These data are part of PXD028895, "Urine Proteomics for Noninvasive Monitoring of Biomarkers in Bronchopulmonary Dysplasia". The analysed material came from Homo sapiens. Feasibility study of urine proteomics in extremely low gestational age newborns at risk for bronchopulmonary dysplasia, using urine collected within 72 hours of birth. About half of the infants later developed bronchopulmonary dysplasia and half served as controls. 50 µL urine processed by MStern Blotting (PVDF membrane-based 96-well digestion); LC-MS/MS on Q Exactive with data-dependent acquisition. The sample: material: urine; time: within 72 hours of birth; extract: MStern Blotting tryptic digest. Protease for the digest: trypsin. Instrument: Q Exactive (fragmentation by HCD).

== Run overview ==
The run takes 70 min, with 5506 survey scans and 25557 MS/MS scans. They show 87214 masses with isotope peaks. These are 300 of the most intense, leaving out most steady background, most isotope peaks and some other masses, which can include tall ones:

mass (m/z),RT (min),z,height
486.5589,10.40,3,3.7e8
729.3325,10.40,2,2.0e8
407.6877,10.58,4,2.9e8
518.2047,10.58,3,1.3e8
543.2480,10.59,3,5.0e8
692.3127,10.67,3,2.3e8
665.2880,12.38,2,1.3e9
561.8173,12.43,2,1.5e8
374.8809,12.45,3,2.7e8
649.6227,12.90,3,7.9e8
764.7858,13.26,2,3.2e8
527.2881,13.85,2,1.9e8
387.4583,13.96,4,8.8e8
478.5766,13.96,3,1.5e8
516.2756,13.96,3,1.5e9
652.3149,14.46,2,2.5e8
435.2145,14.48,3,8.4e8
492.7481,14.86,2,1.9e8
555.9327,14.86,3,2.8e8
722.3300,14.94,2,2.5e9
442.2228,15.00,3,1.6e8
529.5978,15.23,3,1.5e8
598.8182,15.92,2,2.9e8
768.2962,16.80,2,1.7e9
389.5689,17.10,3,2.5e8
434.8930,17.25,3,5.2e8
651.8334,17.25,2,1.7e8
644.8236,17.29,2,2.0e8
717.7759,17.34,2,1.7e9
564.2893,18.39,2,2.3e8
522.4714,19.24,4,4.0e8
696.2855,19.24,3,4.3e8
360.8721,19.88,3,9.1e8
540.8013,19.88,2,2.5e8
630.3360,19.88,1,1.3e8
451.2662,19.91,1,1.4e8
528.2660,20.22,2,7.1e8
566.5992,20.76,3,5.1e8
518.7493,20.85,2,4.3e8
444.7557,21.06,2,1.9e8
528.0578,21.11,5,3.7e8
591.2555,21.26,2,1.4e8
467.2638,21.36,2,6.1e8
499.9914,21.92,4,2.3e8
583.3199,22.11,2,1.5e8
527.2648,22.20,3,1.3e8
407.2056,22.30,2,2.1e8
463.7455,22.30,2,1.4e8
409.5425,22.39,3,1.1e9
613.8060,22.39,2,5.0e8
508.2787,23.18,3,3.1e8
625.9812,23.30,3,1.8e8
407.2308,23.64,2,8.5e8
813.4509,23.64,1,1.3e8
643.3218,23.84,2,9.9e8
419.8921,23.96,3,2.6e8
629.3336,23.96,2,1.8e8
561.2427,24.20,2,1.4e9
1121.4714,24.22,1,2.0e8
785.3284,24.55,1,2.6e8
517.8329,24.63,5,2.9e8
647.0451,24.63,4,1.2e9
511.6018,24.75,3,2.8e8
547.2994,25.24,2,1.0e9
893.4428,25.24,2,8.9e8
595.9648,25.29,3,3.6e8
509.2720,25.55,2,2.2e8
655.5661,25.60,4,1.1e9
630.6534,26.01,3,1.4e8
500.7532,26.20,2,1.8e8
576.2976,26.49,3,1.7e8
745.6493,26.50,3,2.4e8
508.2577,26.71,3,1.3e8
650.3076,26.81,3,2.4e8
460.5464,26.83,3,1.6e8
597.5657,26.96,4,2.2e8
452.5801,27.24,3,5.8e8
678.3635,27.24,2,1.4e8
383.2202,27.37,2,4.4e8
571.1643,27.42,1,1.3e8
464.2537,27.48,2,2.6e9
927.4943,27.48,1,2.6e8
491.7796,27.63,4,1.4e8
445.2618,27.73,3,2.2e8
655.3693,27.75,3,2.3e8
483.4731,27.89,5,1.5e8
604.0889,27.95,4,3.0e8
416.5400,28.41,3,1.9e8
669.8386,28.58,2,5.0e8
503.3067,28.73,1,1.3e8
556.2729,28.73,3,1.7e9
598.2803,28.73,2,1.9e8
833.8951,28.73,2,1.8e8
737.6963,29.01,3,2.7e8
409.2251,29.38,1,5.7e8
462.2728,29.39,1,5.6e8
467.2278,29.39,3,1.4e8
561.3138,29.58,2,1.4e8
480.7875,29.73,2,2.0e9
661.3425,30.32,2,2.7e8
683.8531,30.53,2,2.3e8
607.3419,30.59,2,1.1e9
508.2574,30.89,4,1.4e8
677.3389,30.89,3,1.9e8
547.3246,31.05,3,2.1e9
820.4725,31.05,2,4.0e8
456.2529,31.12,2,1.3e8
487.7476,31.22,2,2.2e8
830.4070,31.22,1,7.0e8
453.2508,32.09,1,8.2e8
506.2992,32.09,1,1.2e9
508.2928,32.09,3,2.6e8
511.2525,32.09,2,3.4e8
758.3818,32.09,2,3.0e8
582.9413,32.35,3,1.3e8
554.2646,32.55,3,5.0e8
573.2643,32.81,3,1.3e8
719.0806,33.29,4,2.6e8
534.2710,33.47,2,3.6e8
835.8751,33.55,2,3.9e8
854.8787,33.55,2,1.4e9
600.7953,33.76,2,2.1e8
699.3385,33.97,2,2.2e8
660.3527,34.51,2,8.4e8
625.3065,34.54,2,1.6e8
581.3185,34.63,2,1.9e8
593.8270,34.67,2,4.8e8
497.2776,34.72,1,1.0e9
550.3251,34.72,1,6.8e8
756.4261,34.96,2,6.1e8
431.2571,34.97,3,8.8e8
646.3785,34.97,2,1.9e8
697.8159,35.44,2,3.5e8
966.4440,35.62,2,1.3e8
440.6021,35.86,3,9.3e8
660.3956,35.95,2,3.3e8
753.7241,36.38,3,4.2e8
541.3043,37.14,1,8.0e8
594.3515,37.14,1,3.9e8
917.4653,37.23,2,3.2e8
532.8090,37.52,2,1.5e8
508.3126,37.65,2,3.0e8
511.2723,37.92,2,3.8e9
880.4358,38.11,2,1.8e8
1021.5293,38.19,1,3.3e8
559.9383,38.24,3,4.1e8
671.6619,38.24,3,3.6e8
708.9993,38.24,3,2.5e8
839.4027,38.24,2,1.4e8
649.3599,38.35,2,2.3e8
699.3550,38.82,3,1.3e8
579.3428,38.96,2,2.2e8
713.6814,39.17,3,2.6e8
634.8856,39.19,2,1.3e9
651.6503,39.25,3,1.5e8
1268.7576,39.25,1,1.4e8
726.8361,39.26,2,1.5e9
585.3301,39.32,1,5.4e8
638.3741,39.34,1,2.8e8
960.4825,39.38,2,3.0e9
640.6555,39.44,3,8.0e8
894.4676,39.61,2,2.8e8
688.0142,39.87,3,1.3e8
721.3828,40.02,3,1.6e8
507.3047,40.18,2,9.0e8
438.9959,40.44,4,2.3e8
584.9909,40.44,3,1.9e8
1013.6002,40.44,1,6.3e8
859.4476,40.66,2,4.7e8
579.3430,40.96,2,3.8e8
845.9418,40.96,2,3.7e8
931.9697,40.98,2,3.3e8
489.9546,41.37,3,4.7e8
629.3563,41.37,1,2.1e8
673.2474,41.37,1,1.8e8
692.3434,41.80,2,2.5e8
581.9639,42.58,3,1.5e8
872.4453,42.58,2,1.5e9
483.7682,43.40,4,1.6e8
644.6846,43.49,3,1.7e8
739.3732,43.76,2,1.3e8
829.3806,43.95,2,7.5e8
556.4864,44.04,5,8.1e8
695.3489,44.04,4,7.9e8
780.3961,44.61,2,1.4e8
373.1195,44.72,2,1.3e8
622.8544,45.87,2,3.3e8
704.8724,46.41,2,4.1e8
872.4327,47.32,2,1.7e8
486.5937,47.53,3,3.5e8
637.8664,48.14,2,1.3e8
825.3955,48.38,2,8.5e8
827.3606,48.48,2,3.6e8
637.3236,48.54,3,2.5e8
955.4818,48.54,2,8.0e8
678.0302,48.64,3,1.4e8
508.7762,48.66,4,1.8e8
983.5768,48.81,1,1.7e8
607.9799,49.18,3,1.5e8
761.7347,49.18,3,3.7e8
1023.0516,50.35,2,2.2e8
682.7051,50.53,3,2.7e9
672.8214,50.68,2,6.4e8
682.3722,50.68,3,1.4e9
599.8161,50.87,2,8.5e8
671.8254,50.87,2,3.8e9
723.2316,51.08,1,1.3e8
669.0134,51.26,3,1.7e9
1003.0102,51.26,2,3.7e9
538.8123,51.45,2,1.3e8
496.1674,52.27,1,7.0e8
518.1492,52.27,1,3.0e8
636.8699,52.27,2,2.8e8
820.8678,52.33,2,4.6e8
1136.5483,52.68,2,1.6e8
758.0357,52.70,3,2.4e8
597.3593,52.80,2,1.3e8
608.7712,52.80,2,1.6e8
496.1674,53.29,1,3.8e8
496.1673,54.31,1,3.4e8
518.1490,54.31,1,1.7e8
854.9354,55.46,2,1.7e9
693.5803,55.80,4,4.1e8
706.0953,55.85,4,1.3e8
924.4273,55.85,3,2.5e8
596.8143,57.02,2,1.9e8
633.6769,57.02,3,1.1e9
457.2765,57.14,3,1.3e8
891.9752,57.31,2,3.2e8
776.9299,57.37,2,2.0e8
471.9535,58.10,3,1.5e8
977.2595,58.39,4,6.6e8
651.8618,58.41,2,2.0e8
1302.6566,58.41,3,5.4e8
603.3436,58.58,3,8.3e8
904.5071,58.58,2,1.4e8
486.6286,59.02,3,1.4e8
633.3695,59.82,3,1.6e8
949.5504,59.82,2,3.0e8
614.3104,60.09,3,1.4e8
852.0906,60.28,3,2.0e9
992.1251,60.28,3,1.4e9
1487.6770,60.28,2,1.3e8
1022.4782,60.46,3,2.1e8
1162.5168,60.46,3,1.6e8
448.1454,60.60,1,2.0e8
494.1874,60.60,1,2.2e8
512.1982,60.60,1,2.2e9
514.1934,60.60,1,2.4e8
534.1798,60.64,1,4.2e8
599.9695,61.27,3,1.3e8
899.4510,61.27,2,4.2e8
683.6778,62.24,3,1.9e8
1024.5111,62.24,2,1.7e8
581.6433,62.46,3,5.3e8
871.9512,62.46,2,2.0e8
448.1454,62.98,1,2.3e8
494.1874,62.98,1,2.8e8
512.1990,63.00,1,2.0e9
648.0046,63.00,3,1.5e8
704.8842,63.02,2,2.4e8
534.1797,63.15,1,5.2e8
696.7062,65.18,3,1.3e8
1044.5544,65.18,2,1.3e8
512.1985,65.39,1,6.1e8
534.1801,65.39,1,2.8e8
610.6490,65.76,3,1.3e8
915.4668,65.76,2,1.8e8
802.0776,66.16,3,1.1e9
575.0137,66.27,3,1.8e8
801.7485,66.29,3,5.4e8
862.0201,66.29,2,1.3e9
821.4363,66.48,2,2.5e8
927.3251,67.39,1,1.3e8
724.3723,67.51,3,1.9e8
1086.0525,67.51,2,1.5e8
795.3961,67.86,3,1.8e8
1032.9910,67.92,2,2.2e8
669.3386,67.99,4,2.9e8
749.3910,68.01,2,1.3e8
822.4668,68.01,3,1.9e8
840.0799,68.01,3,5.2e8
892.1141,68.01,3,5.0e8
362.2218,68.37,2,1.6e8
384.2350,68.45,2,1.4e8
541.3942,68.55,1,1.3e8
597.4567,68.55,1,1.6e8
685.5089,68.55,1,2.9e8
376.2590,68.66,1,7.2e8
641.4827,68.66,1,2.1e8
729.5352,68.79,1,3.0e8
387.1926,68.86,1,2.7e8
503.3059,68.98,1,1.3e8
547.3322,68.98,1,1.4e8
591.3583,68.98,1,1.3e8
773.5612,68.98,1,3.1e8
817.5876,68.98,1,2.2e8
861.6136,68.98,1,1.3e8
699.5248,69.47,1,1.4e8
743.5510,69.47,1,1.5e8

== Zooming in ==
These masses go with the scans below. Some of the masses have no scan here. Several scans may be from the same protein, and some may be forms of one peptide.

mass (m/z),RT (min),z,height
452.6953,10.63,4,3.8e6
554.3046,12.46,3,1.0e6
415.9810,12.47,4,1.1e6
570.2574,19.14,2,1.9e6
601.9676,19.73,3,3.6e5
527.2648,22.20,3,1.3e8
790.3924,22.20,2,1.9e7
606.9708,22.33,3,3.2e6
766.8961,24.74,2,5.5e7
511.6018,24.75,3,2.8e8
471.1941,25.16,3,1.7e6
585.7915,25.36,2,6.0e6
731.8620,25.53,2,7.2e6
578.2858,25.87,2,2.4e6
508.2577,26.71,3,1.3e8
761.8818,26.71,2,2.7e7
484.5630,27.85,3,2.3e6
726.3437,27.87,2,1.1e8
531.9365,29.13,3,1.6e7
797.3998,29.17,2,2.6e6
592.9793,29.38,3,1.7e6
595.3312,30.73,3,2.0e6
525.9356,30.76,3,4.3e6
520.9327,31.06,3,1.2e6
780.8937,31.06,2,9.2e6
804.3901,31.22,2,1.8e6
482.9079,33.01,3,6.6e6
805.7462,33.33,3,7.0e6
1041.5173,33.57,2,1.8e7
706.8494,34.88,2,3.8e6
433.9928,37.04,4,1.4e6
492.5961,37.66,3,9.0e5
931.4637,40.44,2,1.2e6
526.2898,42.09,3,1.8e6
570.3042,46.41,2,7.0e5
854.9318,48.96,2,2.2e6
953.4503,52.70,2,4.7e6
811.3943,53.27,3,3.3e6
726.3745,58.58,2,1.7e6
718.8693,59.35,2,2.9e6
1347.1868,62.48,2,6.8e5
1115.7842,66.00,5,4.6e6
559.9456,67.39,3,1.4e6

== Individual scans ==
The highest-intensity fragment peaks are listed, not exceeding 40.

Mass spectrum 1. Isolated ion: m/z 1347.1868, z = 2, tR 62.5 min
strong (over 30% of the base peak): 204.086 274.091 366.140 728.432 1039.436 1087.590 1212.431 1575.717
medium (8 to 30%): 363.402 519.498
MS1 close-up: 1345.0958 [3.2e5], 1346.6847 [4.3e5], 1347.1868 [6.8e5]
Plausible peptides:
1) DYIEFNKEIPAWVPFDPAAQITK at M+1: tentative
What each peak is: 728.432 is y(7); 1087.590 is y(10)

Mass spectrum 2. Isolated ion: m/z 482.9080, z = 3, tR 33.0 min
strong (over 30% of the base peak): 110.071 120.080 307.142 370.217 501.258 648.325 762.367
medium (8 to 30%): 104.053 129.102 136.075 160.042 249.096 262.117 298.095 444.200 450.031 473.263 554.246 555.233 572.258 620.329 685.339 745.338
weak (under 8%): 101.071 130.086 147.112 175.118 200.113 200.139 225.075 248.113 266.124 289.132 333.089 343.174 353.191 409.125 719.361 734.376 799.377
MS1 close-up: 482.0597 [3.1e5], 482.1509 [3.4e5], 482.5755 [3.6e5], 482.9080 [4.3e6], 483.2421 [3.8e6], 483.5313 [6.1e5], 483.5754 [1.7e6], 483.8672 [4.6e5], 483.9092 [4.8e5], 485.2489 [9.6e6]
Plausible peptides:
1) (carb)-RLGMFNIQHC(cam)K: good
What each peak is: 101.071 is immonium Q; 104.053 is immonium M; 110.071 is immonium H; 120.080 is immonium F; 129.102 is y(1)-H2O; 130.086 is y(1)-NH3; 147.112 is y(1); 200.113 is b(1); 262.117 is internal-FN; 266.124 is internal-QH; 289.132 is y(2)-H2O; 298.095 is internal-HC(cam); 307.142 is y(2); 343.174 is y(5)++; 353.191 is b(3)-NH3; 370.217 is b(3); 444.200 is y(3); 473.263 is a(4); 501.258 is b(4); 554.246 is y(4)-H2O; 555.233 is y(4)-NH3; 572.258 is y(4); 620.329 is a(5); 648.325 is b(5); 685.339 is y(5); 734.376 is a(6); 745.338 is b(6)-NH3; 762.367 is b(6); 799.377 is y(6)

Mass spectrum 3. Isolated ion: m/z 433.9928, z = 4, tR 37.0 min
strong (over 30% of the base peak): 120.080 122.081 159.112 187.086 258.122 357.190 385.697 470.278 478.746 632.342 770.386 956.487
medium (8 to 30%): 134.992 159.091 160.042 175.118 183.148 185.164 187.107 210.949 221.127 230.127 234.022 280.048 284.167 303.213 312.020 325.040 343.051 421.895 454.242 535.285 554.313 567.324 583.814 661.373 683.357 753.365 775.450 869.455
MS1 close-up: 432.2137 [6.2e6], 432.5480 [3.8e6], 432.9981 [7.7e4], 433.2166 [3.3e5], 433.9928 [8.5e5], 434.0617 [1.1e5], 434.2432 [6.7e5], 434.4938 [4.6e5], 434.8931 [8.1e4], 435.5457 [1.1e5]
Plausible peptides:
1) AWVIPPISVSENHKR: firm
What each peak is: 159.091 is immonium W; 159.112 is internal-SV-CO; 175.118 is y(1); 187.107 is internal-SV; 230.127 is a(2); 258.122 is b(2); 303.213 is y(2); 357.190 is b(3); 385.697 is y(6)++; 421.895 is y(11)+++; 470.278 is b(4); 478.746 is y(8)++; 535.285 is y(9)++; 554.313 is y(4); 567.324 is b(5); 583.814 is y(10)++; 632.342 is y(11)++; 683.357 is y(5); 753.365 is y(6)-NH3; 770.386 is y(6); 869.455 is y(7); 956.487 is y(8)

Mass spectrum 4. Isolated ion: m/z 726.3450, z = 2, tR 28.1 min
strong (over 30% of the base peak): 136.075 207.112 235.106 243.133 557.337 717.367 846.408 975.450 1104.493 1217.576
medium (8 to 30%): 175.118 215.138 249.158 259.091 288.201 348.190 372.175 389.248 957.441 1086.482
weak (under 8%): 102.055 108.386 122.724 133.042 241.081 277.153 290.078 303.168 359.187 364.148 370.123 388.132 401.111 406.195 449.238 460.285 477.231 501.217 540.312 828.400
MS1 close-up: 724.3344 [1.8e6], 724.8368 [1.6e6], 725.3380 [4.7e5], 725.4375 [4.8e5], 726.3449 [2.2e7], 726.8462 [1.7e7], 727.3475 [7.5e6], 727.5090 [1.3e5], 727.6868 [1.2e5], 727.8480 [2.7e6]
Plausible peptides:
1) AYLEEEC(cam)PATLR: firm
What each peak is: 102.055 is immonium E; 133.042 is immonium C(cam); 136.075 is immonium Y; 175.118 is y(1); 207.112 is a(2); 215.138 is internal-TL; 235.106 is b(2); 241.081 is internal-EE-H2O; 243.133 is internal-LE; 249.158 is internal-YL-CO; 259.091 is internal-EE; 277.153 is internal-YL; 288.201 is y(2); 290.078 is internal-EC(cam); 348.190 is b(3); 359.187 is y(6)++; 370.123 is internal-EEE-H2O; 372.175 is internal-LEE; 388.132 is internal-EEE; 389.248 is y(3); 406.195 is internal-YLE; 449.238 is a(4); 460.285 is y(4); 477.231 is b(4); 501.217 is internal-LEEE; 540.312 is y(5)-NH3; 557.337 is y(5); 717.367 is y(6); 828.400 is y(7)-H2O; 846.408 is y(7); 957.441 is y(8)-H2O; 975.450 is y(8); 1086.482 is y(9)-H2O; 1104.493 is y(9); 1217.576 is y(10)

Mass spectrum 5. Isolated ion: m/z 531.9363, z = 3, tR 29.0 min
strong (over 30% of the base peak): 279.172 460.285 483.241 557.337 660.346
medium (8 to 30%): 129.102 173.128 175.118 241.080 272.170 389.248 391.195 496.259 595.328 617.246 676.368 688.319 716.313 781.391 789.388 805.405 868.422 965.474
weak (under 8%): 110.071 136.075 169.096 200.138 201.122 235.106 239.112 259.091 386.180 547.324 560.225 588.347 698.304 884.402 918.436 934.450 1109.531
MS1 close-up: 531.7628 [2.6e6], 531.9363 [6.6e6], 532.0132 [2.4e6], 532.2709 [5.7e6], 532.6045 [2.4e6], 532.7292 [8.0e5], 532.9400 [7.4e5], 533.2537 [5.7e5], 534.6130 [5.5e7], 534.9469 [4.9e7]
Against scan 4, this peptide measures about 142.11 Da heavier. Shared peaks include scan 4's y(1), y(3), y(4) and y(5).
Plausible peptides:
1) AKAYLEEECPATLR: firm
What each peak is: 136.075 is immonium Y; 169.096 is internal-PA; 175.118 is y(1); 200.138 is b(2); 235.106 is internal-AY; 241.080 is internal-EE-H2O; 259.091 is internal-EE; 279.172 is y(5)++; 389.248 is y(3); 460.285 is y(4); 547.324 is b(5); 557.337 is y(5); 660.346 is y(6); 676.368 is b(6); 789.388 is y(7); 805.405 is b(7); 918.436 is y(8); 934.450 is b(8)

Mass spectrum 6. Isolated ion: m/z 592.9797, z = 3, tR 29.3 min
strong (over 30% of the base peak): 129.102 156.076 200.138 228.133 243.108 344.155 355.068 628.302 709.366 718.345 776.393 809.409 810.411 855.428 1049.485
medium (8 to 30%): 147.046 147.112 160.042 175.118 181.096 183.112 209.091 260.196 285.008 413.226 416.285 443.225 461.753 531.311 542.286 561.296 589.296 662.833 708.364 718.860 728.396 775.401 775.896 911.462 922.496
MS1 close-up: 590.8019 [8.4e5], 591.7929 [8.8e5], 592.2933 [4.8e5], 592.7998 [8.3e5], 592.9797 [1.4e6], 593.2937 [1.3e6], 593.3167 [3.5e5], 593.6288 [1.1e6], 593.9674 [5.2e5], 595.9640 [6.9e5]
Plausible peptides:
1) NILDRQDPPSVVVTSH: firm
What each peak is: 156.076 is y(1); 200.138 is a(2); 228.133 is b(2); 243.108 is y(2); 344.155 is y(3); 413.226 is y(8)++; 443.225 is y(4); 461.753 is y(9)++; 542.286 is y(5); 718.860 is y(13)++; 728.396 is y(7); 775.401 is y(14)++; 855.428 is b(7); 922.496 is y(9)

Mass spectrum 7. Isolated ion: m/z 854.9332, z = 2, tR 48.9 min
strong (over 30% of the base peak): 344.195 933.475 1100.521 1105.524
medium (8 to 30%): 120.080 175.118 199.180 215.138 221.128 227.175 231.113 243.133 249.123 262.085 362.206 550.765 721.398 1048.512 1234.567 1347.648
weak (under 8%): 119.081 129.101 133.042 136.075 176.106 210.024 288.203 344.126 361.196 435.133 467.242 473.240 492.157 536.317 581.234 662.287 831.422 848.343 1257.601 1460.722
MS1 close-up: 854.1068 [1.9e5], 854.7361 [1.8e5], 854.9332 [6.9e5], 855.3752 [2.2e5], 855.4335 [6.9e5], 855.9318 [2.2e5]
Plausible peptides:
1) FTILEGDPDGQFTIR: firm
What each peak is: 120.080 is immonium F; 175.118 is y(1); 199.180 is internal-IL-CO; 215.138 is internal-TI; 221.128 is a(2); 227.175 is internal-IL; 231.113 is b(2)-H2O; 243.133 is internal-LE; 249.123 is b(2); 288.203 is y(2); 344.195 is b(3)-H2O; 362.206 is b(3); 467.242 is y(8)++; 536.317 is y(4); 721.398 is y(6); 933.475 is y(8); 1105.524 is y(10); 1234.567 is y(11); 1347.648 is y(12); 1460.722 is y(13)

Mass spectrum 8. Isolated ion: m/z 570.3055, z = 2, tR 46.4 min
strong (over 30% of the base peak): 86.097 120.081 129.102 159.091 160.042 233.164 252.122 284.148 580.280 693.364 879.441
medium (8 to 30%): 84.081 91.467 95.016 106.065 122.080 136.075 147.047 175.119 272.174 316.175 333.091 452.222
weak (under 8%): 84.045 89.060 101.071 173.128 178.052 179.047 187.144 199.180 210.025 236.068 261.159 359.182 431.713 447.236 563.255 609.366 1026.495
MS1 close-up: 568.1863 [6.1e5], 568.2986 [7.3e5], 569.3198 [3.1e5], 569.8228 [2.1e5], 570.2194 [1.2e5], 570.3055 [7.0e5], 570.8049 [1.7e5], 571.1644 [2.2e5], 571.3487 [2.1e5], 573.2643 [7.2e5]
Plausible peptides:
1) LFWIQYNR: firm
What each peak is: 84.045 is immonium Q-NH3; 86.097 is immonium L/I; 101.071 is immonium Q; 120.081 is immonium F; 136.075 is immonium Y; 159.091 is immonium W; 175.119 is y(1); 233.164 is a(2); 261.159 is b(2); 431.713 is y(6)-NH3++; 447.236 is b(3); 452.222 is y(3); 563.255 is y(4)-NH3; 580.280 is y(4); 693.364 is y(5); 879.441 is y(6)

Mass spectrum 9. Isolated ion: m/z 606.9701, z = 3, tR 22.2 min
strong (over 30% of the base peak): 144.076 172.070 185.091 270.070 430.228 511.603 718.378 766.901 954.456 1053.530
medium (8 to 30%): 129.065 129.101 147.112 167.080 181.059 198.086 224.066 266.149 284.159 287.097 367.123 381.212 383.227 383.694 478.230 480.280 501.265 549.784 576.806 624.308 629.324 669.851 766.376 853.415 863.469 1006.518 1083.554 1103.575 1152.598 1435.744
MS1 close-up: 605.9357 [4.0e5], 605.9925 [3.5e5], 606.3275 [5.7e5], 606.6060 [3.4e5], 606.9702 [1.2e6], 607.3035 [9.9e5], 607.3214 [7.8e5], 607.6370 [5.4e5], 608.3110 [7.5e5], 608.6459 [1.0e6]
Plausible peptides:
1) (carb)-QDPPSVVVTSHQAPGEK: fair
What each peak is: 129.101 is y(1)-H2O; 144.076 is a(1); 147.112 is y(1); 167.080 is internal-PS-H2O; 172.070 is b(1); 185.091 is internal-PS; 266.149 is internal-PSV-H2O; 270.070 is b(2)-NH3; 284.159 is internal-PSV; 287.097 is b(2); 367.123 is b(3)-NH3; 381.212 is internal-PPSV; 383.227 is internal-PSVV; 383.694 is y(7)++; 430.228 is y(4); 480.280 is internal-PPSVV; 501.265 is y(5); 511.603 is y(15)+++; 576.806 is y(11)++; 629.324 is y(6); 669.851 is y(13)++; 718.378 is y(14)++; 766.376 is b(7); 766.901 is y(15)++; 853.415 is y(8); 954.456 is y(9); 1053.530 is b(10); 1152.598 is y(11); 1435.744 is y(14)

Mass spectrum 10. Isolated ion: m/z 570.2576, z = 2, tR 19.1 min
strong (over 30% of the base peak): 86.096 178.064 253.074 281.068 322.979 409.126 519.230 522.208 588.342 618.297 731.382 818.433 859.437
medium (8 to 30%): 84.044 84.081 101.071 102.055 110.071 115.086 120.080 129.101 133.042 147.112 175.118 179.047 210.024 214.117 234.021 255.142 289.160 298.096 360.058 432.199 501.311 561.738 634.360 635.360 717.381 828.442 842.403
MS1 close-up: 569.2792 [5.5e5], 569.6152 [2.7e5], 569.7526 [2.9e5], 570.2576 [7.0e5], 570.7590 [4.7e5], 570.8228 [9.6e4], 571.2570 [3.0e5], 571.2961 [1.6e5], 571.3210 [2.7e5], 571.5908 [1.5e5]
Plausible peptides:
1) C(pyrocam)HQLVSC(cam)PR: fair
What each peak is: 84.044 is immonium Q-NH3; 86.096 is immonium L/I; 101.071 is immonium Q; 110.071 is immonium H; 133.042 is immonium C(cam); 175.118 is y(1); 253.074 is a(2); 255.142 is y(2)-NH3; 281.068 is b(2); 409.126 is b(3); 432.199 is y(3); 519.230 is y(4); 522.208 is b(4); 561.738 is precursor-NH3++; 618.297 is y(5); 731.382 is y(6); 859.437 is y(7)

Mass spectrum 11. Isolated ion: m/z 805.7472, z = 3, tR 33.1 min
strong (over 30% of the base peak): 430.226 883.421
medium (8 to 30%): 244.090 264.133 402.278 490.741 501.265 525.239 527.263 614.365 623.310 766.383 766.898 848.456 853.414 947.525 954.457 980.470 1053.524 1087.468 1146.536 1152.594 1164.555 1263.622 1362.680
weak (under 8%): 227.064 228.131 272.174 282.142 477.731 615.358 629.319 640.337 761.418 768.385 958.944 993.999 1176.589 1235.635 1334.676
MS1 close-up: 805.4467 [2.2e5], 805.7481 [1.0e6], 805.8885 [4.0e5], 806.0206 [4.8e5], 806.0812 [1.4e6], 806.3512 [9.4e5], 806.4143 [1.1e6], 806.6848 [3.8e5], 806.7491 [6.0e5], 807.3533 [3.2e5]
Plausible peptides:
1) (fo)-NILDRQDPPSVVVTSHQAPGEK: fair
What each peak is: 228.131 is a(2); 244.090 is internal-QD; 264.133 is internal-PPS-H2O; 282.142 is internal-PPS; 430.226 is y(4); 477.731 is y(9)++; 490.741 is b(8)++; 501.265 is y(5); 527.263 is y(10)++; 623.310 is b(5)-NH3; 629.319 is y(6); 640.337 is b(5); 766.383 is y(7); 766.898 is y(15)++; 768.385 is b(6); 853.414 is y(8); 883.421 is b(7); 954.457 is y(9); 980.470 is b(8); 1053.524 is y(10); 1146.536 is b(10)-H2O; 1152.594 is y(11); 1164.555 is b(10); 1235.635 is a(11); 1263.622 is b(11); 1362.680 is b(12)

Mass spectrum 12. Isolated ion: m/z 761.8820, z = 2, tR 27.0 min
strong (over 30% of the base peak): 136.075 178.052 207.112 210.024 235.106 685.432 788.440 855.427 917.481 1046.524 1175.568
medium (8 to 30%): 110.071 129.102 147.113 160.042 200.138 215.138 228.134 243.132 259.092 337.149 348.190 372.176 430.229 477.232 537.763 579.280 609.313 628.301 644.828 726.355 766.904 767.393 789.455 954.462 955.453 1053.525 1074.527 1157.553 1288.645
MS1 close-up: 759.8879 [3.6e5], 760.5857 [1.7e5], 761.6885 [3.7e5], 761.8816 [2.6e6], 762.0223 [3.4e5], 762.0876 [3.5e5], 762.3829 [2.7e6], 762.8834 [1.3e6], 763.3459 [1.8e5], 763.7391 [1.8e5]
Compared with scan 4, the neutral mass is about 71.07 Da heavier. Shared peaks include scan 4's b(2), b(3) and b(4). Shifted by that mass: scan 4's y(6) to 788.440 (y(7) here), y(7) to 917.481 (y(8) here), y(8) to 1046.524 (y(9) here), y(9) to 1175.568 (y(10) here), y(10) to 1288.645 (y(11) here).
Plausible peptides:
1) AYLEEECPATLRK: firm
What each peak is: 129.102 is y(1)-H2O; 136.075 is immonium Y; 147.113 is y(1); 207.112 is a(2); 215.138 is internal-TL; 235.106 is b(2); 243.132 is internal-LE; 259.092 is internal-EE; 348.190 is b(3); 372.176 is internal-LEE; 477.232 is b(4); 579.280 is y(10)-H2O++; 644.828 is y(11)++; 685.432 is y(6); 726.355 is y(12)++; 788.440 is y(7); 917.481 is y(8); 1046.524 is y(9); 1157.553 is y(10)-H2O; 1175.568 is y(10); 1288.645 is y(11)

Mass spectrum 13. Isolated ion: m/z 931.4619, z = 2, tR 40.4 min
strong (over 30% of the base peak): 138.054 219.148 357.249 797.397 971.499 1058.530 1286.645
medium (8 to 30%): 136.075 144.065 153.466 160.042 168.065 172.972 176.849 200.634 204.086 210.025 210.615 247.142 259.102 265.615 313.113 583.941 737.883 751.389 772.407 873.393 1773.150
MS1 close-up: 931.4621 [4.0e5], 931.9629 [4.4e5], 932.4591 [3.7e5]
Plausible peptides:
1) VFSNGADLSGVT(fo)EEAPLK: speculative
What each peak is: 219.148 is a(2); 247.142 is b(2); 259.102 is internal-SNG; 357.249 is y(3); 797.397 is y(7)-H2O; 873.393 is b(9)-H2O; 971.499 is y(9); 1058.530 is y(10); 1286.645 is y(12)

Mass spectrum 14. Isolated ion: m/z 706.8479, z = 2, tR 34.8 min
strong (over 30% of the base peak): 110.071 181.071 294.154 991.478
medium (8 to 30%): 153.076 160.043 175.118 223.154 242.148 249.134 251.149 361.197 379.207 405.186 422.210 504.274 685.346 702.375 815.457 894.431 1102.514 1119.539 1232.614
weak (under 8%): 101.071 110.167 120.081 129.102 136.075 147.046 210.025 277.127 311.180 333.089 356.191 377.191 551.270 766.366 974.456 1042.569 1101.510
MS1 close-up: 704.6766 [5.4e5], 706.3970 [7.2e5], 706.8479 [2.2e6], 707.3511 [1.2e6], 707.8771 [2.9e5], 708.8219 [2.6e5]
Plausible peptides:
1) (carb)-HIQPGAFDTLDR: good
What each peak is: 101.071 is immonium Q; 110.071 is immonium H; 120.081 is immonium F; 153.076 is a(1); 175.118 is y(1); 181.071 is b(1); 242.148 is internal-IQ; 294.154 is b(2); 405.186 is b(3)-NH3; 422.210 is b(3); 504.274 is y(4); 551.270 is y(10)-H2O++; 766.366 is y(6); 894.431 is y(8); 974.456 is y(9)-NH3; 991.478 is y(9); 1102.514 is y(10)-NH3; 1119.539 is y(10); 1232.614 is y(11)

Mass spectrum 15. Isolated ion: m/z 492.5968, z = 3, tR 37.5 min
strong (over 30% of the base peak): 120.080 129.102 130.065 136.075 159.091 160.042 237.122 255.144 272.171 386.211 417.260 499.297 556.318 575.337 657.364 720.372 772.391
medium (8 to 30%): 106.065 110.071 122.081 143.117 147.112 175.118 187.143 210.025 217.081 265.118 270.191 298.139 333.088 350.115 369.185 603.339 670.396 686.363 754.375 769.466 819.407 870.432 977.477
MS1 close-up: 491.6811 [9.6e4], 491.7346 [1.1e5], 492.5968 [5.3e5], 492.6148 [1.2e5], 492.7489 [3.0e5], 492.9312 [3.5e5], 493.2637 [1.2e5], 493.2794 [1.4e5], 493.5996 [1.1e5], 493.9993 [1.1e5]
Plausible peptides:
1) RLFWTDTGINPR: firm
What each peak is: 120.080 is immonium F; 159.091 is immonium W; 175.118 is y(1); 217.081 is internal-TD; 255.144 is y(2)-NH3; 270.191 is b(2); 272.171 is y(2); 369.185 is y(3)-NH3; 386.211 is y(3); 417.260 is b(3); 499.297 is y(4); 556.318 is y(5); 603.339 is b(4); 657.364 is y(6); 754.375 is y(7)-H2O; 772.391 is y(7); 819.407 is b(6); 977.477 is b(8)

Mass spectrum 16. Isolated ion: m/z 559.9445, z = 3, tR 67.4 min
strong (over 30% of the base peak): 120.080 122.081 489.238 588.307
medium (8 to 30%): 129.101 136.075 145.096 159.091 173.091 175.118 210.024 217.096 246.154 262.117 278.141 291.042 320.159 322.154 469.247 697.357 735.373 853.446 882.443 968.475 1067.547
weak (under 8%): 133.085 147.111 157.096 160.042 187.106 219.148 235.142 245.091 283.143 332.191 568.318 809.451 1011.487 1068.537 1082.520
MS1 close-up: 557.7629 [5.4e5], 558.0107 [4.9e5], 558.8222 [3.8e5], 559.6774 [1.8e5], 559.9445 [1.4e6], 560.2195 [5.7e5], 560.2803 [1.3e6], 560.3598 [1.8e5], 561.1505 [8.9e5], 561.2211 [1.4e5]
Plausible peptides:
1) TAFYLAEFFVNEAR: firm
What each peak is: 120.080 is immonium F; 136.075 is immonium Y; 145.096 is a(2); 173.091 is b(2); 175.118 is y(1); 246.154 is y(2); 320.159 is b(3); 489.238 is y(4); 588.307 is y(5); 735.373 is y(6); 882.443 is y(7); 1011.487 is y(8); 1082.520 is y(9)

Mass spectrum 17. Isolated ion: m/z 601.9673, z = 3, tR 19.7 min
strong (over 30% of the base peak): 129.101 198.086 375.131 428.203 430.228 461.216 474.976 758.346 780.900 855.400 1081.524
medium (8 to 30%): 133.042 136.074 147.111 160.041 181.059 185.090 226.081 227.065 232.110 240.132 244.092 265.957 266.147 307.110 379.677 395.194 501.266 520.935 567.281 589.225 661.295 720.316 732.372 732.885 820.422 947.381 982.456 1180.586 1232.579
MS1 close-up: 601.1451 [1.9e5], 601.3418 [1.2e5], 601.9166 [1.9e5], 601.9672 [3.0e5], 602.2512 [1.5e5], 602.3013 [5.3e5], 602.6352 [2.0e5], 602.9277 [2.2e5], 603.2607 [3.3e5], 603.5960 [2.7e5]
Plausible peptides:
1) QDPPSVVVTS(fo)HQAPGEK: tentative
2) QDPPSVVVT(fo)SHQAPGEK: tentative
Too few site-determining ions to place the modification firmly.
What each peak is, assuming the first: 129.101 is y(1)-H2O; 147.111 is y(1); 226.081 is b(2)-H2O; 227.065 is b(2)-NH3; 244.092 is b(2); 430.228 is y(4); 501.266 is y(5); 520.935 is y(15)+++; 732.372 is y(14)++; 780.900 is y(15)++; 982.456 is y(9); 1081.524 is y(10); 1180.586 is y(11)

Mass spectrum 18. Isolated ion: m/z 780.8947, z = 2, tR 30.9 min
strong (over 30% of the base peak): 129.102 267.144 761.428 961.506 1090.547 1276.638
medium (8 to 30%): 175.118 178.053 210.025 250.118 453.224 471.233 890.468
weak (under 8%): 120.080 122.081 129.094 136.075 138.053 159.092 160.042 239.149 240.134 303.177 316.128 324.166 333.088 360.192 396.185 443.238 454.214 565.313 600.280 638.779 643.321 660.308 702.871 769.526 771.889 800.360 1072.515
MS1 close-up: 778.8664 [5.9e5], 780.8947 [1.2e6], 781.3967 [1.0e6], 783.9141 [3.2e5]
Plausible peptides:
1) (fo)-QKWEAEPVYVQR: good
What each peak is: 136.075 is immonium Y; 159.092 is immonium W; 175.118 is y(1); 267.144 is b(2)-H2O; 303.177 is y(2); 316.128 is internal-WE; 360.192 is internal-PVY; 443.238 is a(3); 453.224 is b(3)-H2O; 454.214 is b(3)-NH3; 471.233 is b(3); 565.313 is y(4); 600.280 is b(4); 702.871 is y(11)++; 761.428 is y(6); 771.889 is precursor-H2O++; 800.360 is b(6); 890.468 is y(7); 961.506 is y(8); 1090.547 is y(9); 1276.638 is y(10)

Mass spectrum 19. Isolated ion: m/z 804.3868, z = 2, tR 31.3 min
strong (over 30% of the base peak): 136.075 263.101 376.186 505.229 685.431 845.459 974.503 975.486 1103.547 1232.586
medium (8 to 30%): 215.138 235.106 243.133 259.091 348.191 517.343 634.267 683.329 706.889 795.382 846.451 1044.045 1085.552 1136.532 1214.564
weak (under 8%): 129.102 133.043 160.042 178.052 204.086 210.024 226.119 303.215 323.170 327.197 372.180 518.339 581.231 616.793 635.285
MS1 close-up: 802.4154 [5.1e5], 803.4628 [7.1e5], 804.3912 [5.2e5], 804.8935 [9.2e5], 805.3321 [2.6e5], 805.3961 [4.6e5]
Plausible peptides:
1) (fo)-AYLEEEC(cam)PATLRK: good
What each peak is: 129.102 is y(1)-H2O; 133.043 is immonium C(cam); 136.075 is immonium Y; 215.138 is internal-TL; 235.106 is a(2); 243.133 is internal-LE; 259.091 is internal-EE; 263.101 is b(2); 303.215 is y(2); 348.191 is a(3); 376.186 is b(3); 505.229 is b(4); 517.343 is y(4); 616.793 is y(10)++; 634.267 is b(5); 685.431 is y(6); 795.382 is precursor-H2O++; 845.459 is y(7); 974.503 is y(8); 1103.547 is y(9); 1214.564 is y(10)-H2O; 1232.586 is y(10)

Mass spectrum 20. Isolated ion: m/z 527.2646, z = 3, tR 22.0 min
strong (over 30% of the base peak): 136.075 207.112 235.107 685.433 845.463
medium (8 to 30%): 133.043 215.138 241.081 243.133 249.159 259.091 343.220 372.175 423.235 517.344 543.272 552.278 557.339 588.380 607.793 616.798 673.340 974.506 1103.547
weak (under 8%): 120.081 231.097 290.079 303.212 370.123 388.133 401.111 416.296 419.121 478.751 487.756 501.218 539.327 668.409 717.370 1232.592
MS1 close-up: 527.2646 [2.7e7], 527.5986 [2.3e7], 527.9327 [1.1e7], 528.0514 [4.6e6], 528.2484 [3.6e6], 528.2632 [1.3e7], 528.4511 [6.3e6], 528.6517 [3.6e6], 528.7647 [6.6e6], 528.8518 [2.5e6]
Compared with scan 12, the neutral mass is about 57.02 Da heavier. The peaks in common include scan 12's b(2) and y(6). Shifted by that mass, divided by the ion's charge: that scan's y(7) to 845.463, y(8) to 974.506, y(9) to 1103.547, y(10) to 1232.592, y(11)++ to 673.340.
Plausible peptides:
1) AYLEEEC(cam)PATLRK: firm
What each peak is: 133.043 is immonium C(cam); 136.075 is immonium Y; 207.112 is a(2); 215.138 is internal-TL; 231.097 is internal-EE-CO; 235.107 is b(2); 241.081 is internal-EE-H2O; 243.133 is internal-LE; 259.091 is internal-EE; 290.079 is internal-EC(cam); 303.212 is y(2); 343.220 is y(6)++; 370.123 is internal-EEE-H2O; 372.175 is internal-LEE; 388.133 is internal-EEE; 401.111 is internal-EEC(cam)-H2O; 416.296 is y(3); 419.121 is internal-EEC(cam); 423.235 is y(7)++; 478.751 is y(8)-H2O++; 487.756 is y(8)++; 501.218 is internal-LEEE; 517.344 is y(4); 539.327 is internal-PATLR; 543.272 is y(9)-H2O++; 552.278 is y(9)++; 588.380 is y(5); 607.793 is y(10)-H2O++; 616.798 is y(10)++; 668.409 is y(6)-NH3; 673.340 is y(11)++; 685.433 is y(6); 845.463 is y(7); 974.506 is y(8); 1103.547 is y(9); 1232.592 is y(10)

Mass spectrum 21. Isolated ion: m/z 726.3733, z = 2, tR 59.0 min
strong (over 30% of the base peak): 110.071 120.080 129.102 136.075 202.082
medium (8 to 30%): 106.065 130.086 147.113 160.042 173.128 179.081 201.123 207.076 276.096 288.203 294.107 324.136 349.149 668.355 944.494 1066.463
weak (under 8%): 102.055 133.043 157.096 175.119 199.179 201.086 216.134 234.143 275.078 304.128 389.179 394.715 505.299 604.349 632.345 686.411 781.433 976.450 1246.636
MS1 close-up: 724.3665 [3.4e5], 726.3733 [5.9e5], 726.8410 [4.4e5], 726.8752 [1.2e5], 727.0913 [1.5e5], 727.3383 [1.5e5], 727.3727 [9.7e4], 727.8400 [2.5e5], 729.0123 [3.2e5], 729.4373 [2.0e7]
Plausible peptides:
1) (carb)-YSLTYIYTGLSK: good
What each peak is: 129.102 is y(1)-H2O; 130.086 is y(1)-NH3; 136.075 is immonium Y; 147.113 is y(1); 179.081 is a(1); 207.076 is b(1); 216.134 is y(2)-H2O; 234.143 is y(2); 276.096 is b(2)-H2O; 294.107 is b(2); 389.179 is b(3)-H2O; 505.299 is y(5); 668.355 is y(6); 781.433 is y(7); 944.494 is y(8)

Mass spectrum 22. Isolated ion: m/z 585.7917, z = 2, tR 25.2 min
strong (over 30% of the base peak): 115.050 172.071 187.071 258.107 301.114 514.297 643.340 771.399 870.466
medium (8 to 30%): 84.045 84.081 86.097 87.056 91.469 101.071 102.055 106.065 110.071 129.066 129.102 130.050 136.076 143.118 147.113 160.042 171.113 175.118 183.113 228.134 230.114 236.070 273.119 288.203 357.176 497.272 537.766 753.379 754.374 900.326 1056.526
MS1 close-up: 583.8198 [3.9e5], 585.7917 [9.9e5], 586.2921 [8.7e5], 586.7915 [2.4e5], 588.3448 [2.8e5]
Plausible peptides:
1) (carb)-AGEVQEPELR: good
What each peak is: 84.045 is immonium E-H2O; 86.097 is immonium L/I; 87.056 is a(1); 101.071 is immonium Q; 102.055 is immonium E; 115.050 is b(1); 172.071 is b(2); 175.118 is y(1); 187.071 is internal-GE; 228.134 is internal-VQ; 230.114 is internal-QE-CO; 258.107 is internal-QE; 273.119 is a(3); 288.203 is y(2); 301.114 is b(3); 357.176 is internal-EVQ; 497.272 is y(4)-NH3; 514.297 is y(4); 643.340 is y(5); 754.374 is y(6)-NH3; 771.399 is y(6); 870.466 is y(7); 1056.526 is y(9)

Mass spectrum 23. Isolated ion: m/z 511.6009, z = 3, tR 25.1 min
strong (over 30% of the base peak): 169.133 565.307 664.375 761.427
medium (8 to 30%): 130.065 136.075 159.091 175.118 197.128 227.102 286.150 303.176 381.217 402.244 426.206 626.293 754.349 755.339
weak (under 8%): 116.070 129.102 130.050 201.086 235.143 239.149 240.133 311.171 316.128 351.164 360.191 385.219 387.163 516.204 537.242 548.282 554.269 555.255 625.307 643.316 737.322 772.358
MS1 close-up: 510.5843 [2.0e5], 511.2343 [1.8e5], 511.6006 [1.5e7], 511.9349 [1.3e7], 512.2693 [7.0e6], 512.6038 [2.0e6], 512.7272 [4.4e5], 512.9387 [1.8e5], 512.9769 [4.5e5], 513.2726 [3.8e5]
Compared with scan 18, the neutral mass is about 27.99 Da lighter. The peaks in common include scan 18's y(1), y(2), y(4) and y(6). Moved by the same mass: that scan's b(6) to 772.358.
Plausible peptides:
1) QKWEAEPVYVQR: firm
What each peak is: 136.075 is immonium Y; 159.091 is immonium W; 169.133 is internal-PV-CO; 175.118 is y(1); 197.128 is internal-PV; 201.086 is internal-EA; 227.102 is internal-EP; 239.149 is b(2)-H2O; 240.133 is b(2)-NH3; 286.150 is y(2)-NH3; 303.176 is y(2); 316.128 is internal-WE; 360.191 is internal-PVY; 381.217 is y(6)++; 385.219 is y(3)-NH3; 387.163 is internal-WEA; 402.244 is y(3); 516.204 is internal-WEAE; 548.282 is y(4)-NH3; 554.269 is b(4)-H2O; 555.255 is b(4)-NH3; 565.307 is y(4); 625.307 is b(5)-H2O; 626.293 is b(5)-NH3; 643.316 is b(5); 664.375 is y(5); 754.349 is b(6)-H2O; 755.339 is b(6)-NH3; 761.427 is y(6); 772.358 is b(6)

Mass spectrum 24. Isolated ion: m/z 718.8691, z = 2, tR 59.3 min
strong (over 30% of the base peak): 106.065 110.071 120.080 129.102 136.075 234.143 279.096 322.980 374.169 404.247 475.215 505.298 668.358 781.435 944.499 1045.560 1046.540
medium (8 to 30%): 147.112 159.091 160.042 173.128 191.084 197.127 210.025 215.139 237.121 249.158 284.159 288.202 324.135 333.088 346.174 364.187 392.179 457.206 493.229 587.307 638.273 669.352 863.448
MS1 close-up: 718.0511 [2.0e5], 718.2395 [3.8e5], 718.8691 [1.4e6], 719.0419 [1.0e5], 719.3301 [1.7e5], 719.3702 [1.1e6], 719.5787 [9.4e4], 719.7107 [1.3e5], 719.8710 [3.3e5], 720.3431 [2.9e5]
Relative to scan 21, the neutral mass is about 15.01 Da lighter. The peaks in common include that scan's y(1), y(2), y(5), y(6), y(7) and y(8). Moved by the same mass: that scan's b(2) to 279.096.
Plausible peptides:
1) (fo)-YSLTYIYTGLSK: good
2) YS(fo)LTYIYTGLSK: speculative
Too few site-determining ions to place the modification firmly.
What each peak is, assuming the first: 129.102 is y(1)-H2O; 136.075 is immonium Y; 147.112 is y(1); 197.127 is internal-LT-H2O; 215.139 is internal-LT; 234.143 is y(2); 279.096 is b(2); 364.187 is a(3); 374.169 is b(3)-H2O; 392.179 is b(3); 404.247 is y(4); 475.215 is b(4)-H2O; 493.229 is b(4); 505.298 is y(5); 638.273 is b(5)-H2O; 668.358 is y(6); 781.435 is y(7); 944.499 is y(8); 1045.560 is y(9)

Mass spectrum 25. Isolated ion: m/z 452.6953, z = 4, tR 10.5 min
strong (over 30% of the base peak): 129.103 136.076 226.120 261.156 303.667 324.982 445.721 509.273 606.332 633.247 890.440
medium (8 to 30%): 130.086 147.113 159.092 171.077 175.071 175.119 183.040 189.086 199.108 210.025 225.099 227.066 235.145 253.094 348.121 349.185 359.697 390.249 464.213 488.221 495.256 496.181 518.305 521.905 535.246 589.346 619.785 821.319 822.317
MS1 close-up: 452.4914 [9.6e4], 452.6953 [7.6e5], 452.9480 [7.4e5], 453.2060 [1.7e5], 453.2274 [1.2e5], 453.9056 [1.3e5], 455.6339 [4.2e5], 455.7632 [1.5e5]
Plausible peptides:
1) (fo)-TDTSHHDQDHPTFNK: good
What each peak is: 129.103 is y(1)-H2O; 130.086 is y(1)-NH3; 147.113 is y(1); 227.066 is b(2)-H2O; 261.156 is y(2); 303.667 is y(5)++; 488.221 is y(12)+++; 496.181 is internal-HDQD; 509.273 is y(4); 521.905 is y(13)+++; 606.332 is y(5); 619.785 is y(10)++

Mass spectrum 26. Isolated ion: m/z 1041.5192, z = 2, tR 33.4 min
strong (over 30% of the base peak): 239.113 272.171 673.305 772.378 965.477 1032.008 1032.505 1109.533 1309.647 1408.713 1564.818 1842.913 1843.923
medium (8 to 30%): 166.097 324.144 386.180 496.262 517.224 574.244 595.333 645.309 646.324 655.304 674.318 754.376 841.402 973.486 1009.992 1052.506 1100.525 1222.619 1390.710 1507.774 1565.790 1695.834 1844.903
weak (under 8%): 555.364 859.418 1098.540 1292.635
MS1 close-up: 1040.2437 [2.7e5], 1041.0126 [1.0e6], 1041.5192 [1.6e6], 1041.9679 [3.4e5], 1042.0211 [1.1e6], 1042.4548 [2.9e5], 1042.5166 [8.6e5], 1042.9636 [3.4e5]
Plausible peptides: unassigned

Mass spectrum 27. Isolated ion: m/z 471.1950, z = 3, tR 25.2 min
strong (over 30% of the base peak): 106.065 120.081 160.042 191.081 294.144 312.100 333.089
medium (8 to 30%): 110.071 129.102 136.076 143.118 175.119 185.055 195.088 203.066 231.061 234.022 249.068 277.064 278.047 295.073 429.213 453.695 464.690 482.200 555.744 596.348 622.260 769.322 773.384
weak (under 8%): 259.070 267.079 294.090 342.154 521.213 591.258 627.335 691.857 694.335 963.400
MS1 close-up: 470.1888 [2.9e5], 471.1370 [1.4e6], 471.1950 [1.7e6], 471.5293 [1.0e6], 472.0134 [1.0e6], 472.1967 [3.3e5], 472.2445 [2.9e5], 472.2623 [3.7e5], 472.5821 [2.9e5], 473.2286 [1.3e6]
Plausible peptides:
1) DDAFGHFTC(cam)GER: firm
What each peak is: 110.071 is immonium H; 120.081 is immonium F; 175.119 is y(1); 203.066 is a(2); 231.061 is b(2); 342.154 is internal-FGH; 453.695 is y(7)++; 482.200 is y(8)++; 521.213 is y(4); 555.744 is y(9)++; 591.258 is y(10)++; 622.260 is y(5); 769.322 is y(6); 963.400 is y(8)

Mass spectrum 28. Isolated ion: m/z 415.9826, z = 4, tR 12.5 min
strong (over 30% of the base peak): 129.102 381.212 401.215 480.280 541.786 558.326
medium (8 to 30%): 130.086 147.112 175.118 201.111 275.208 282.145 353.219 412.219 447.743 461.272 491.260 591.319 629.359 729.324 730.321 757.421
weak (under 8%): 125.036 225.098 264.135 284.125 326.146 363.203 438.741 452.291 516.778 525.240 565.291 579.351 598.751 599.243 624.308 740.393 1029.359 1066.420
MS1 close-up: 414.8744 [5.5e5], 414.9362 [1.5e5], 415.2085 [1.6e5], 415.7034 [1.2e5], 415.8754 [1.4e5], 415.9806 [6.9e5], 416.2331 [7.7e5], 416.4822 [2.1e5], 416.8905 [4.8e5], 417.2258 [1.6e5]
Plausible peptides:
1) PPSVVVTSHQAPGEKK: firm
What each peak is: 129.102 is y(1)-H2O; 130.086 is y(1)-NH3; 147.112 is y(1); 225.098 is internal-SH; 264.135 is b(3)-H2O; 275.208 is y(2); 282.145 is b(3); 284.125 is internal-PGE; 326.146 is internal-TSH; 353.219 is a(4); 363.203 is b(4)-H2O; 381.212 is b(4); 412.219 is internal-PGEK; 438.741 is y(8)-H2O++; 447.743 is y(8)++; 452.291 is a(5); 461.272 is y(4); 480.280 is b(5); 491.260 is y(9)++; 516.778 is b(10)++; 541.786 is y(10)++; 558.326 is y(5); 579.351 is b(6); 591.319 is y(11)++; 629.359 is y(6); 740.393 is y(7)-NH3; 757.421 is y(7)

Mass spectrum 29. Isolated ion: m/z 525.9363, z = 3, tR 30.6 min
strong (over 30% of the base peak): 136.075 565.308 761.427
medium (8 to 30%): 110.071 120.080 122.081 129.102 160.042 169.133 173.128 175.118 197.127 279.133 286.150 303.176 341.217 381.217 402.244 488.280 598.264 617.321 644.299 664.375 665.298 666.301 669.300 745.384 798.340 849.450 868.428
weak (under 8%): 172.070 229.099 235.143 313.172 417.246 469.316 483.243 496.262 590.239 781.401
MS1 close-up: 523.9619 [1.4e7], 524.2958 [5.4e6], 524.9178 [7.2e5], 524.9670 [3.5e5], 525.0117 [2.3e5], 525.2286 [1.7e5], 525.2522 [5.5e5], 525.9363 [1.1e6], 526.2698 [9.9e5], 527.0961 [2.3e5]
Relative to scan 23, this peptide measures about 43.01 Da heavier. Recurring here: scan 23's y(1), y(2), y(3), y(4), y(5), y(6) and y(6)++.
Plausible peptides:
1) (carb)-QKWEAEPVYVQR: fair
2) QK(carb)WEAEPVYVQR: speculative
Too few site-determining ions to place the modification firmly.
What each peak is, assuming the first: 136.075 is immonium Y; 169.133 is internal-PV-CO; 172.070 is b(1); 175.118 is y(1); 197.127 is internal-PV; 286.150 is y(2)-NH3; 303.176 is y(2); 381.217 is y(6)++; 402.244 is y(3); 565.308 is y(4); 598.264 is b(4)-NH3; 664.375 is y(5); 669.300 is b(5)-NH3; 761.427 is y(6); 798.340 is b(6)-NH3

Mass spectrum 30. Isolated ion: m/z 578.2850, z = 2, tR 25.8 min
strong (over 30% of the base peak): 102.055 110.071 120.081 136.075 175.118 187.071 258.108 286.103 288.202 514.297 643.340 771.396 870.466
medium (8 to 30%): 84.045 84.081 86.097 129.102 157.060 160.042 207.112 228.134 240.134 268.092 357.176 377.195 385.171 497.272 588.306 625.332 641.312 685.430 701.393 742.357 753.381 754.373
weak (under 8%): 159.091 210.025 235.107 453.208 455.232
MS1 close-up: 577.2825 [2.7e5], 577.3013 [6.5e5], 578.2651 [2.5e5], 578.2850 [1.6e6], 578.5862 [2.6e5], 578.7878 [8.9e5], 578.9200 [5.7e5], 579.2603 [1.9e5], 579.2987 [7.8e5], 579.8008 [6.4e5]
Relative to scan 22, this peptide measures about 15.01 Da lighter. The peaks in common include scan 22's y(1), y(2), y(4), y(5), y(6) and y(7). Shifted by that mass: scan 22's b(2) to 157.060, b(3) to 286.103.
Plausible peptides:
1) (fo)-AGEVQEPELR: good
What each peak is: 84.045 is immonium E-H2O; 86.097 is immonium L/I; 102.055 is immonium E; 157.060 is b(2); 175.118 is y(1); 187.071 is internal-GE; 228.134 is internal-VQ; 258.108 is a(3); 268.092 is b(3)-H2O; 286.103 is b(3); 288.202 is y(2); 357.176 is a(4); 377.195 is y(6)-H2O++; 385.171 is b(4); 497.272 is y(4)-NH3; 514.297 is y(4); 625.332 is y(5)-H2O; 643.340 is y(5); 753.381 is y(6)-H2O; 754.373 is y(6)-NH3; 771.396 is y(6); 870.466 is y(7)

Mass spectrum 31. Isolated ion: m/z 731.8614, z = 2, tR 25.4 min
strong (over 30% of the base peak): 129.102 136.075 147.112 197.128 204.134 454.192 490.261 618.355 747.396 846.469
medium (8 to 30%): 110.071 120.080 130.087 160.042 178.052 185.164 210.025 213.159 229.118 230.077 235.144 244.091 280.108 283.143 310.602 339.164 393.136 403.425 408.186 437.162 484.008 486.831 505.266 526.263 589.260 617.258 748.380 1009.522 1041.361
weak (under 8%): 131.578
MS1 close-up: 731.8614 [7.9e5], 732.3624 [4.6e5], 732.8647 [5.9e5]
Plausible peptides:
1) (pyro)-QINDYVEKGTQGK: firm
What each peak is: 129.102 is y(1)-H2O; 130.087 is y(1)-NH3; 136.075 is immonium Y; 147.112 is y(1); 197.128 is a(2); 204.134 is y(2); 229.118 is internal-VE; 230.077 is internal-ND; 339.164 is b(3); 437.162 is b(4)-NH3; 454.192 is b(4); 490.261 is y(5); 505.266 is y(9)++; 589.260 is a(5); 617.258 is b(5); 618.355 is y(6); 747.396 is y(7); 846.469 is y(8); 1009.522 is y(9)

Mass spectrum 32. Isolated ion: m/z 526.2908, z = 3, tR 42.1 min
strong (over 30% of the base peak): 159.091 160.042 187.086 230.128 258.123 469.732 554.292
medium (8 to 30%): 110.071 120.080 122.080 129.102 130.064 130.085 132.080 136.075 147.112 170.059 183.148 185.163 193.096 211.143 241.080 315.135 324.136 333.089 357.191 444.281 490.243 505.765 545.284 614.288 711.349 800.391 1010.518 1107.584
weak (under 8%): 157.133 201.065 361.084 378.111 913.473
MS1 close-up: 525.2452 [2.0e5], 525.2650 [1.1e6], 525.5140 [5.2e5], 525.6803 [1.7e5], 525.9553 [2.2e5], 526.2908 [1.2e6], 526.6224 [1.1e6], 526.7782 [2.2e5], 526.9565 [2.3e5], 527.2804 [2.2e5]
Against scan 3, this peptide measures about 156.09 Da lighter. The peaks in common include scan 3's b(2) and b(3). Shifted by that mass, divided by the ion's charge: that scan's y(6) to 614.288 (y(5) here), y(8) to 800.391 (y(7) here), y(10)++ to 505.765 (y(9)++ here), y(11)++ to 554.292 (y(10)++ here).
Plausible peptides:
1) AWVIPPISVSENHK: good
What each peak is: 110.071 is immonium H; 129.102 is y(1)-H2O; 130.085 is y(1)-NH3; 147.112 is y(1); 159.091 is immonium W; 183.148 is internal-IP-CO; 211.143 is internal-IP; 230.128 is a(2); 258.123 is b(2); 357.191 is b(3); 505.765 is y(9)++; 545.284 is y(10)-H2O++; 554.292 is y(10)++; 614.288 is y(5); 800.391 is y(7); 913.473 is y(8); 1010.518 is y(9); 1107.584 is y(10)

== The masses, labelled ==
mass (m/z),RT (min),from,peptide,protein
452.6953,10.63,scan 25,(fo)-TDTSHHDQDHPTFNK,SERPINA1
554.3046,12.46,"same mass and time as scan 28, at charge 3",PPSVVVTSHQAPGEKK,AZGP1
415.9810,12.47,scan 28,PPSVVVTSHQAPGEKK,AZGP1
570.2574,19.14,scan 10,C(pyrocam)HQLVSC(cam)PR (uncertain),"EGF, if the peptide is right"
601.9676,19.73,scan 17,QDPPSVVVTS(fo)HQAPGEK (site uncertain),AZGP1
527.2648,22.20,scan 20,AYLEEEC(cam)PATLRK,AZGP1
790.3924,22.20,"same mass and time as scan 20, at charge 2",AYLEEEC(cam)PATLRK,AZGP1
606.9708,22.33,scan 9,(carb)-QDPPSVVVTSHQAPGEK (uncertain),"AZGP1, if the peptide is right"
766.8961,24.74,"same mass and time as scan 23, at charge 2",QKWEAEPVYVQR,AZGP1
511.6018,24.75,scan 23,QKWEAEPVYVQR,AZGP1
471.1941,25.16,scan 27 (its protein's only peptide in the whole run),DDAFGHFTC(cam)GER,DLL1 (rests on one peptide)
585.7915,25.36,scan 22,(carb)-AGEVQEPELR,AZGP1
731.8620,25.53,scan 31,(pyro)-QINDYVEKGTQGK,SERPINA1
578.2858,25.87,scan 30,(fo)-AGEVQEPELR,AZGP1
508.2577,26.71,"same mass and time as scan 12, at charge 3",AYLEEECPATLRK,AZGP1
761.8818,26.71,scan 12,AYLEEECPATLRK,AZGP1
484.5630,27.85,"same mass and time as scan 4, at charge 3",AYLEEEC(cam)PATLR,AZGP1
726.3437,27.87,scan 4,AYLEEEC(cam)PATLR,AZGP1
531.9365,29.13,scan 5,AKAYLEEECPATLR,AZGP1
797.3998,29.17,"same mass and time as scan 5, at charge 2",AKAYLEEECPATLR,AZGP1
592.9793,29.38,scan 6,NILDRQDPPSVVVTSH,AZGP1
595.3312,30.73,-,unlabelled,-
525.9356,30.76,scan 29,(carb)-QKWEAEPVYVQR (uncertain),"AZGP1, if the peptide is right"
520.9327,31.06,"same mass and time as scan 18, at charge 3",(fo)-QKWEAEPVYVQR,AZGP1
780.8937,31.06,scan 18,(fo)-QKWEAEPVYVQR,AZGP1
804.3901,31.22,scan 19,(fo)-AYLEEEC(cam)PATLRK,AZGP1
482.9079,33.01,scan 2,(carb)-RLGMFNIQHC(cam)K,SERPINA1
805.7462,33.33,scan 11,(fo)-NILDRQDPPSVVVTSHQAPGEK (uncertain),"AZGP1, if the peptide is right"
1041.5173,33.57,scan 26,unlabelled,-
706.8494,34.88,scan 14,(carb)-HIQPGAFDTLDR,VASN
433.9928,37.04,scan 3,AWVIPPISVSENHKR,CDH15
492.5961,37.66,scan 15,RLFWTDTGINPR,EGF
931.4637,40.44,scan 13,VFSNGADLSGVT(fo)EEAPLK (only a guess),"SERPINA1, if the peptide is right"
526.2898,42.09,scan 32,AWVIPPISVSENHK,CDH15
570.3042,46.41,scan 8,LFWIQYNR,EGF
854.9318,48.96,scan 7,FTILEGDPDGQFTIR,CDH15
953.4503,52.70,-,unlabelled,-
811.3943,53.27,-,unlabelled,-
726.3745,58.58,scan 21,(carb)-YSLTYIYTGLSK,AZGP1
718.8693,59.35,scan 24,(fo)-YSLTYIYTGLSK (site uncertain),AZGP1
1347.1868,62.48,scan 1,DYIEFNKEIPAWVPFDPAAQITK at M+1 (uncertain),"AZGP1, if the peptide is right"
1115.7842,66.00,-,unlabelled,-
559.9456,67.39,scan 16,TAFYLAEFFVNEAR,GGH

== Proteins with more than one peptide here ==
- Scans 2, 25 and 31: 3 peptides of Alpha-1-antitrypsin (SERPINA1, P01009). These scans cover residues 35-49, 180-192 and 247-257 of its 418 residues. Scan 13 may belong here too.
- Scans 3, 7 and 32: 3 peptides of Cadherin-15 (CDH15, P55291). These scans cover residues 46-60 and 298-312 of its 814 residues.
- Scans 4, 5, 6, 12, 17, 18, 19, 20, 21, 22, 23, 24, 28 and 30: 9 peptides of Zinc-alpha-2-glycoprotein (AZGP1, P25311). These scans cover residues 28-39, 166-192, 199-221 and 242-251 of its 298 residues. Scans 1, 9, 11 and 29 may belong here too.
- Scans 8 and 15: 2 peptides of Pro-epidermal growth factor (EGF, P01133). These scans cover residues 214-221 and 611-622 of its 1207 residues. Scan 10 may belong here too.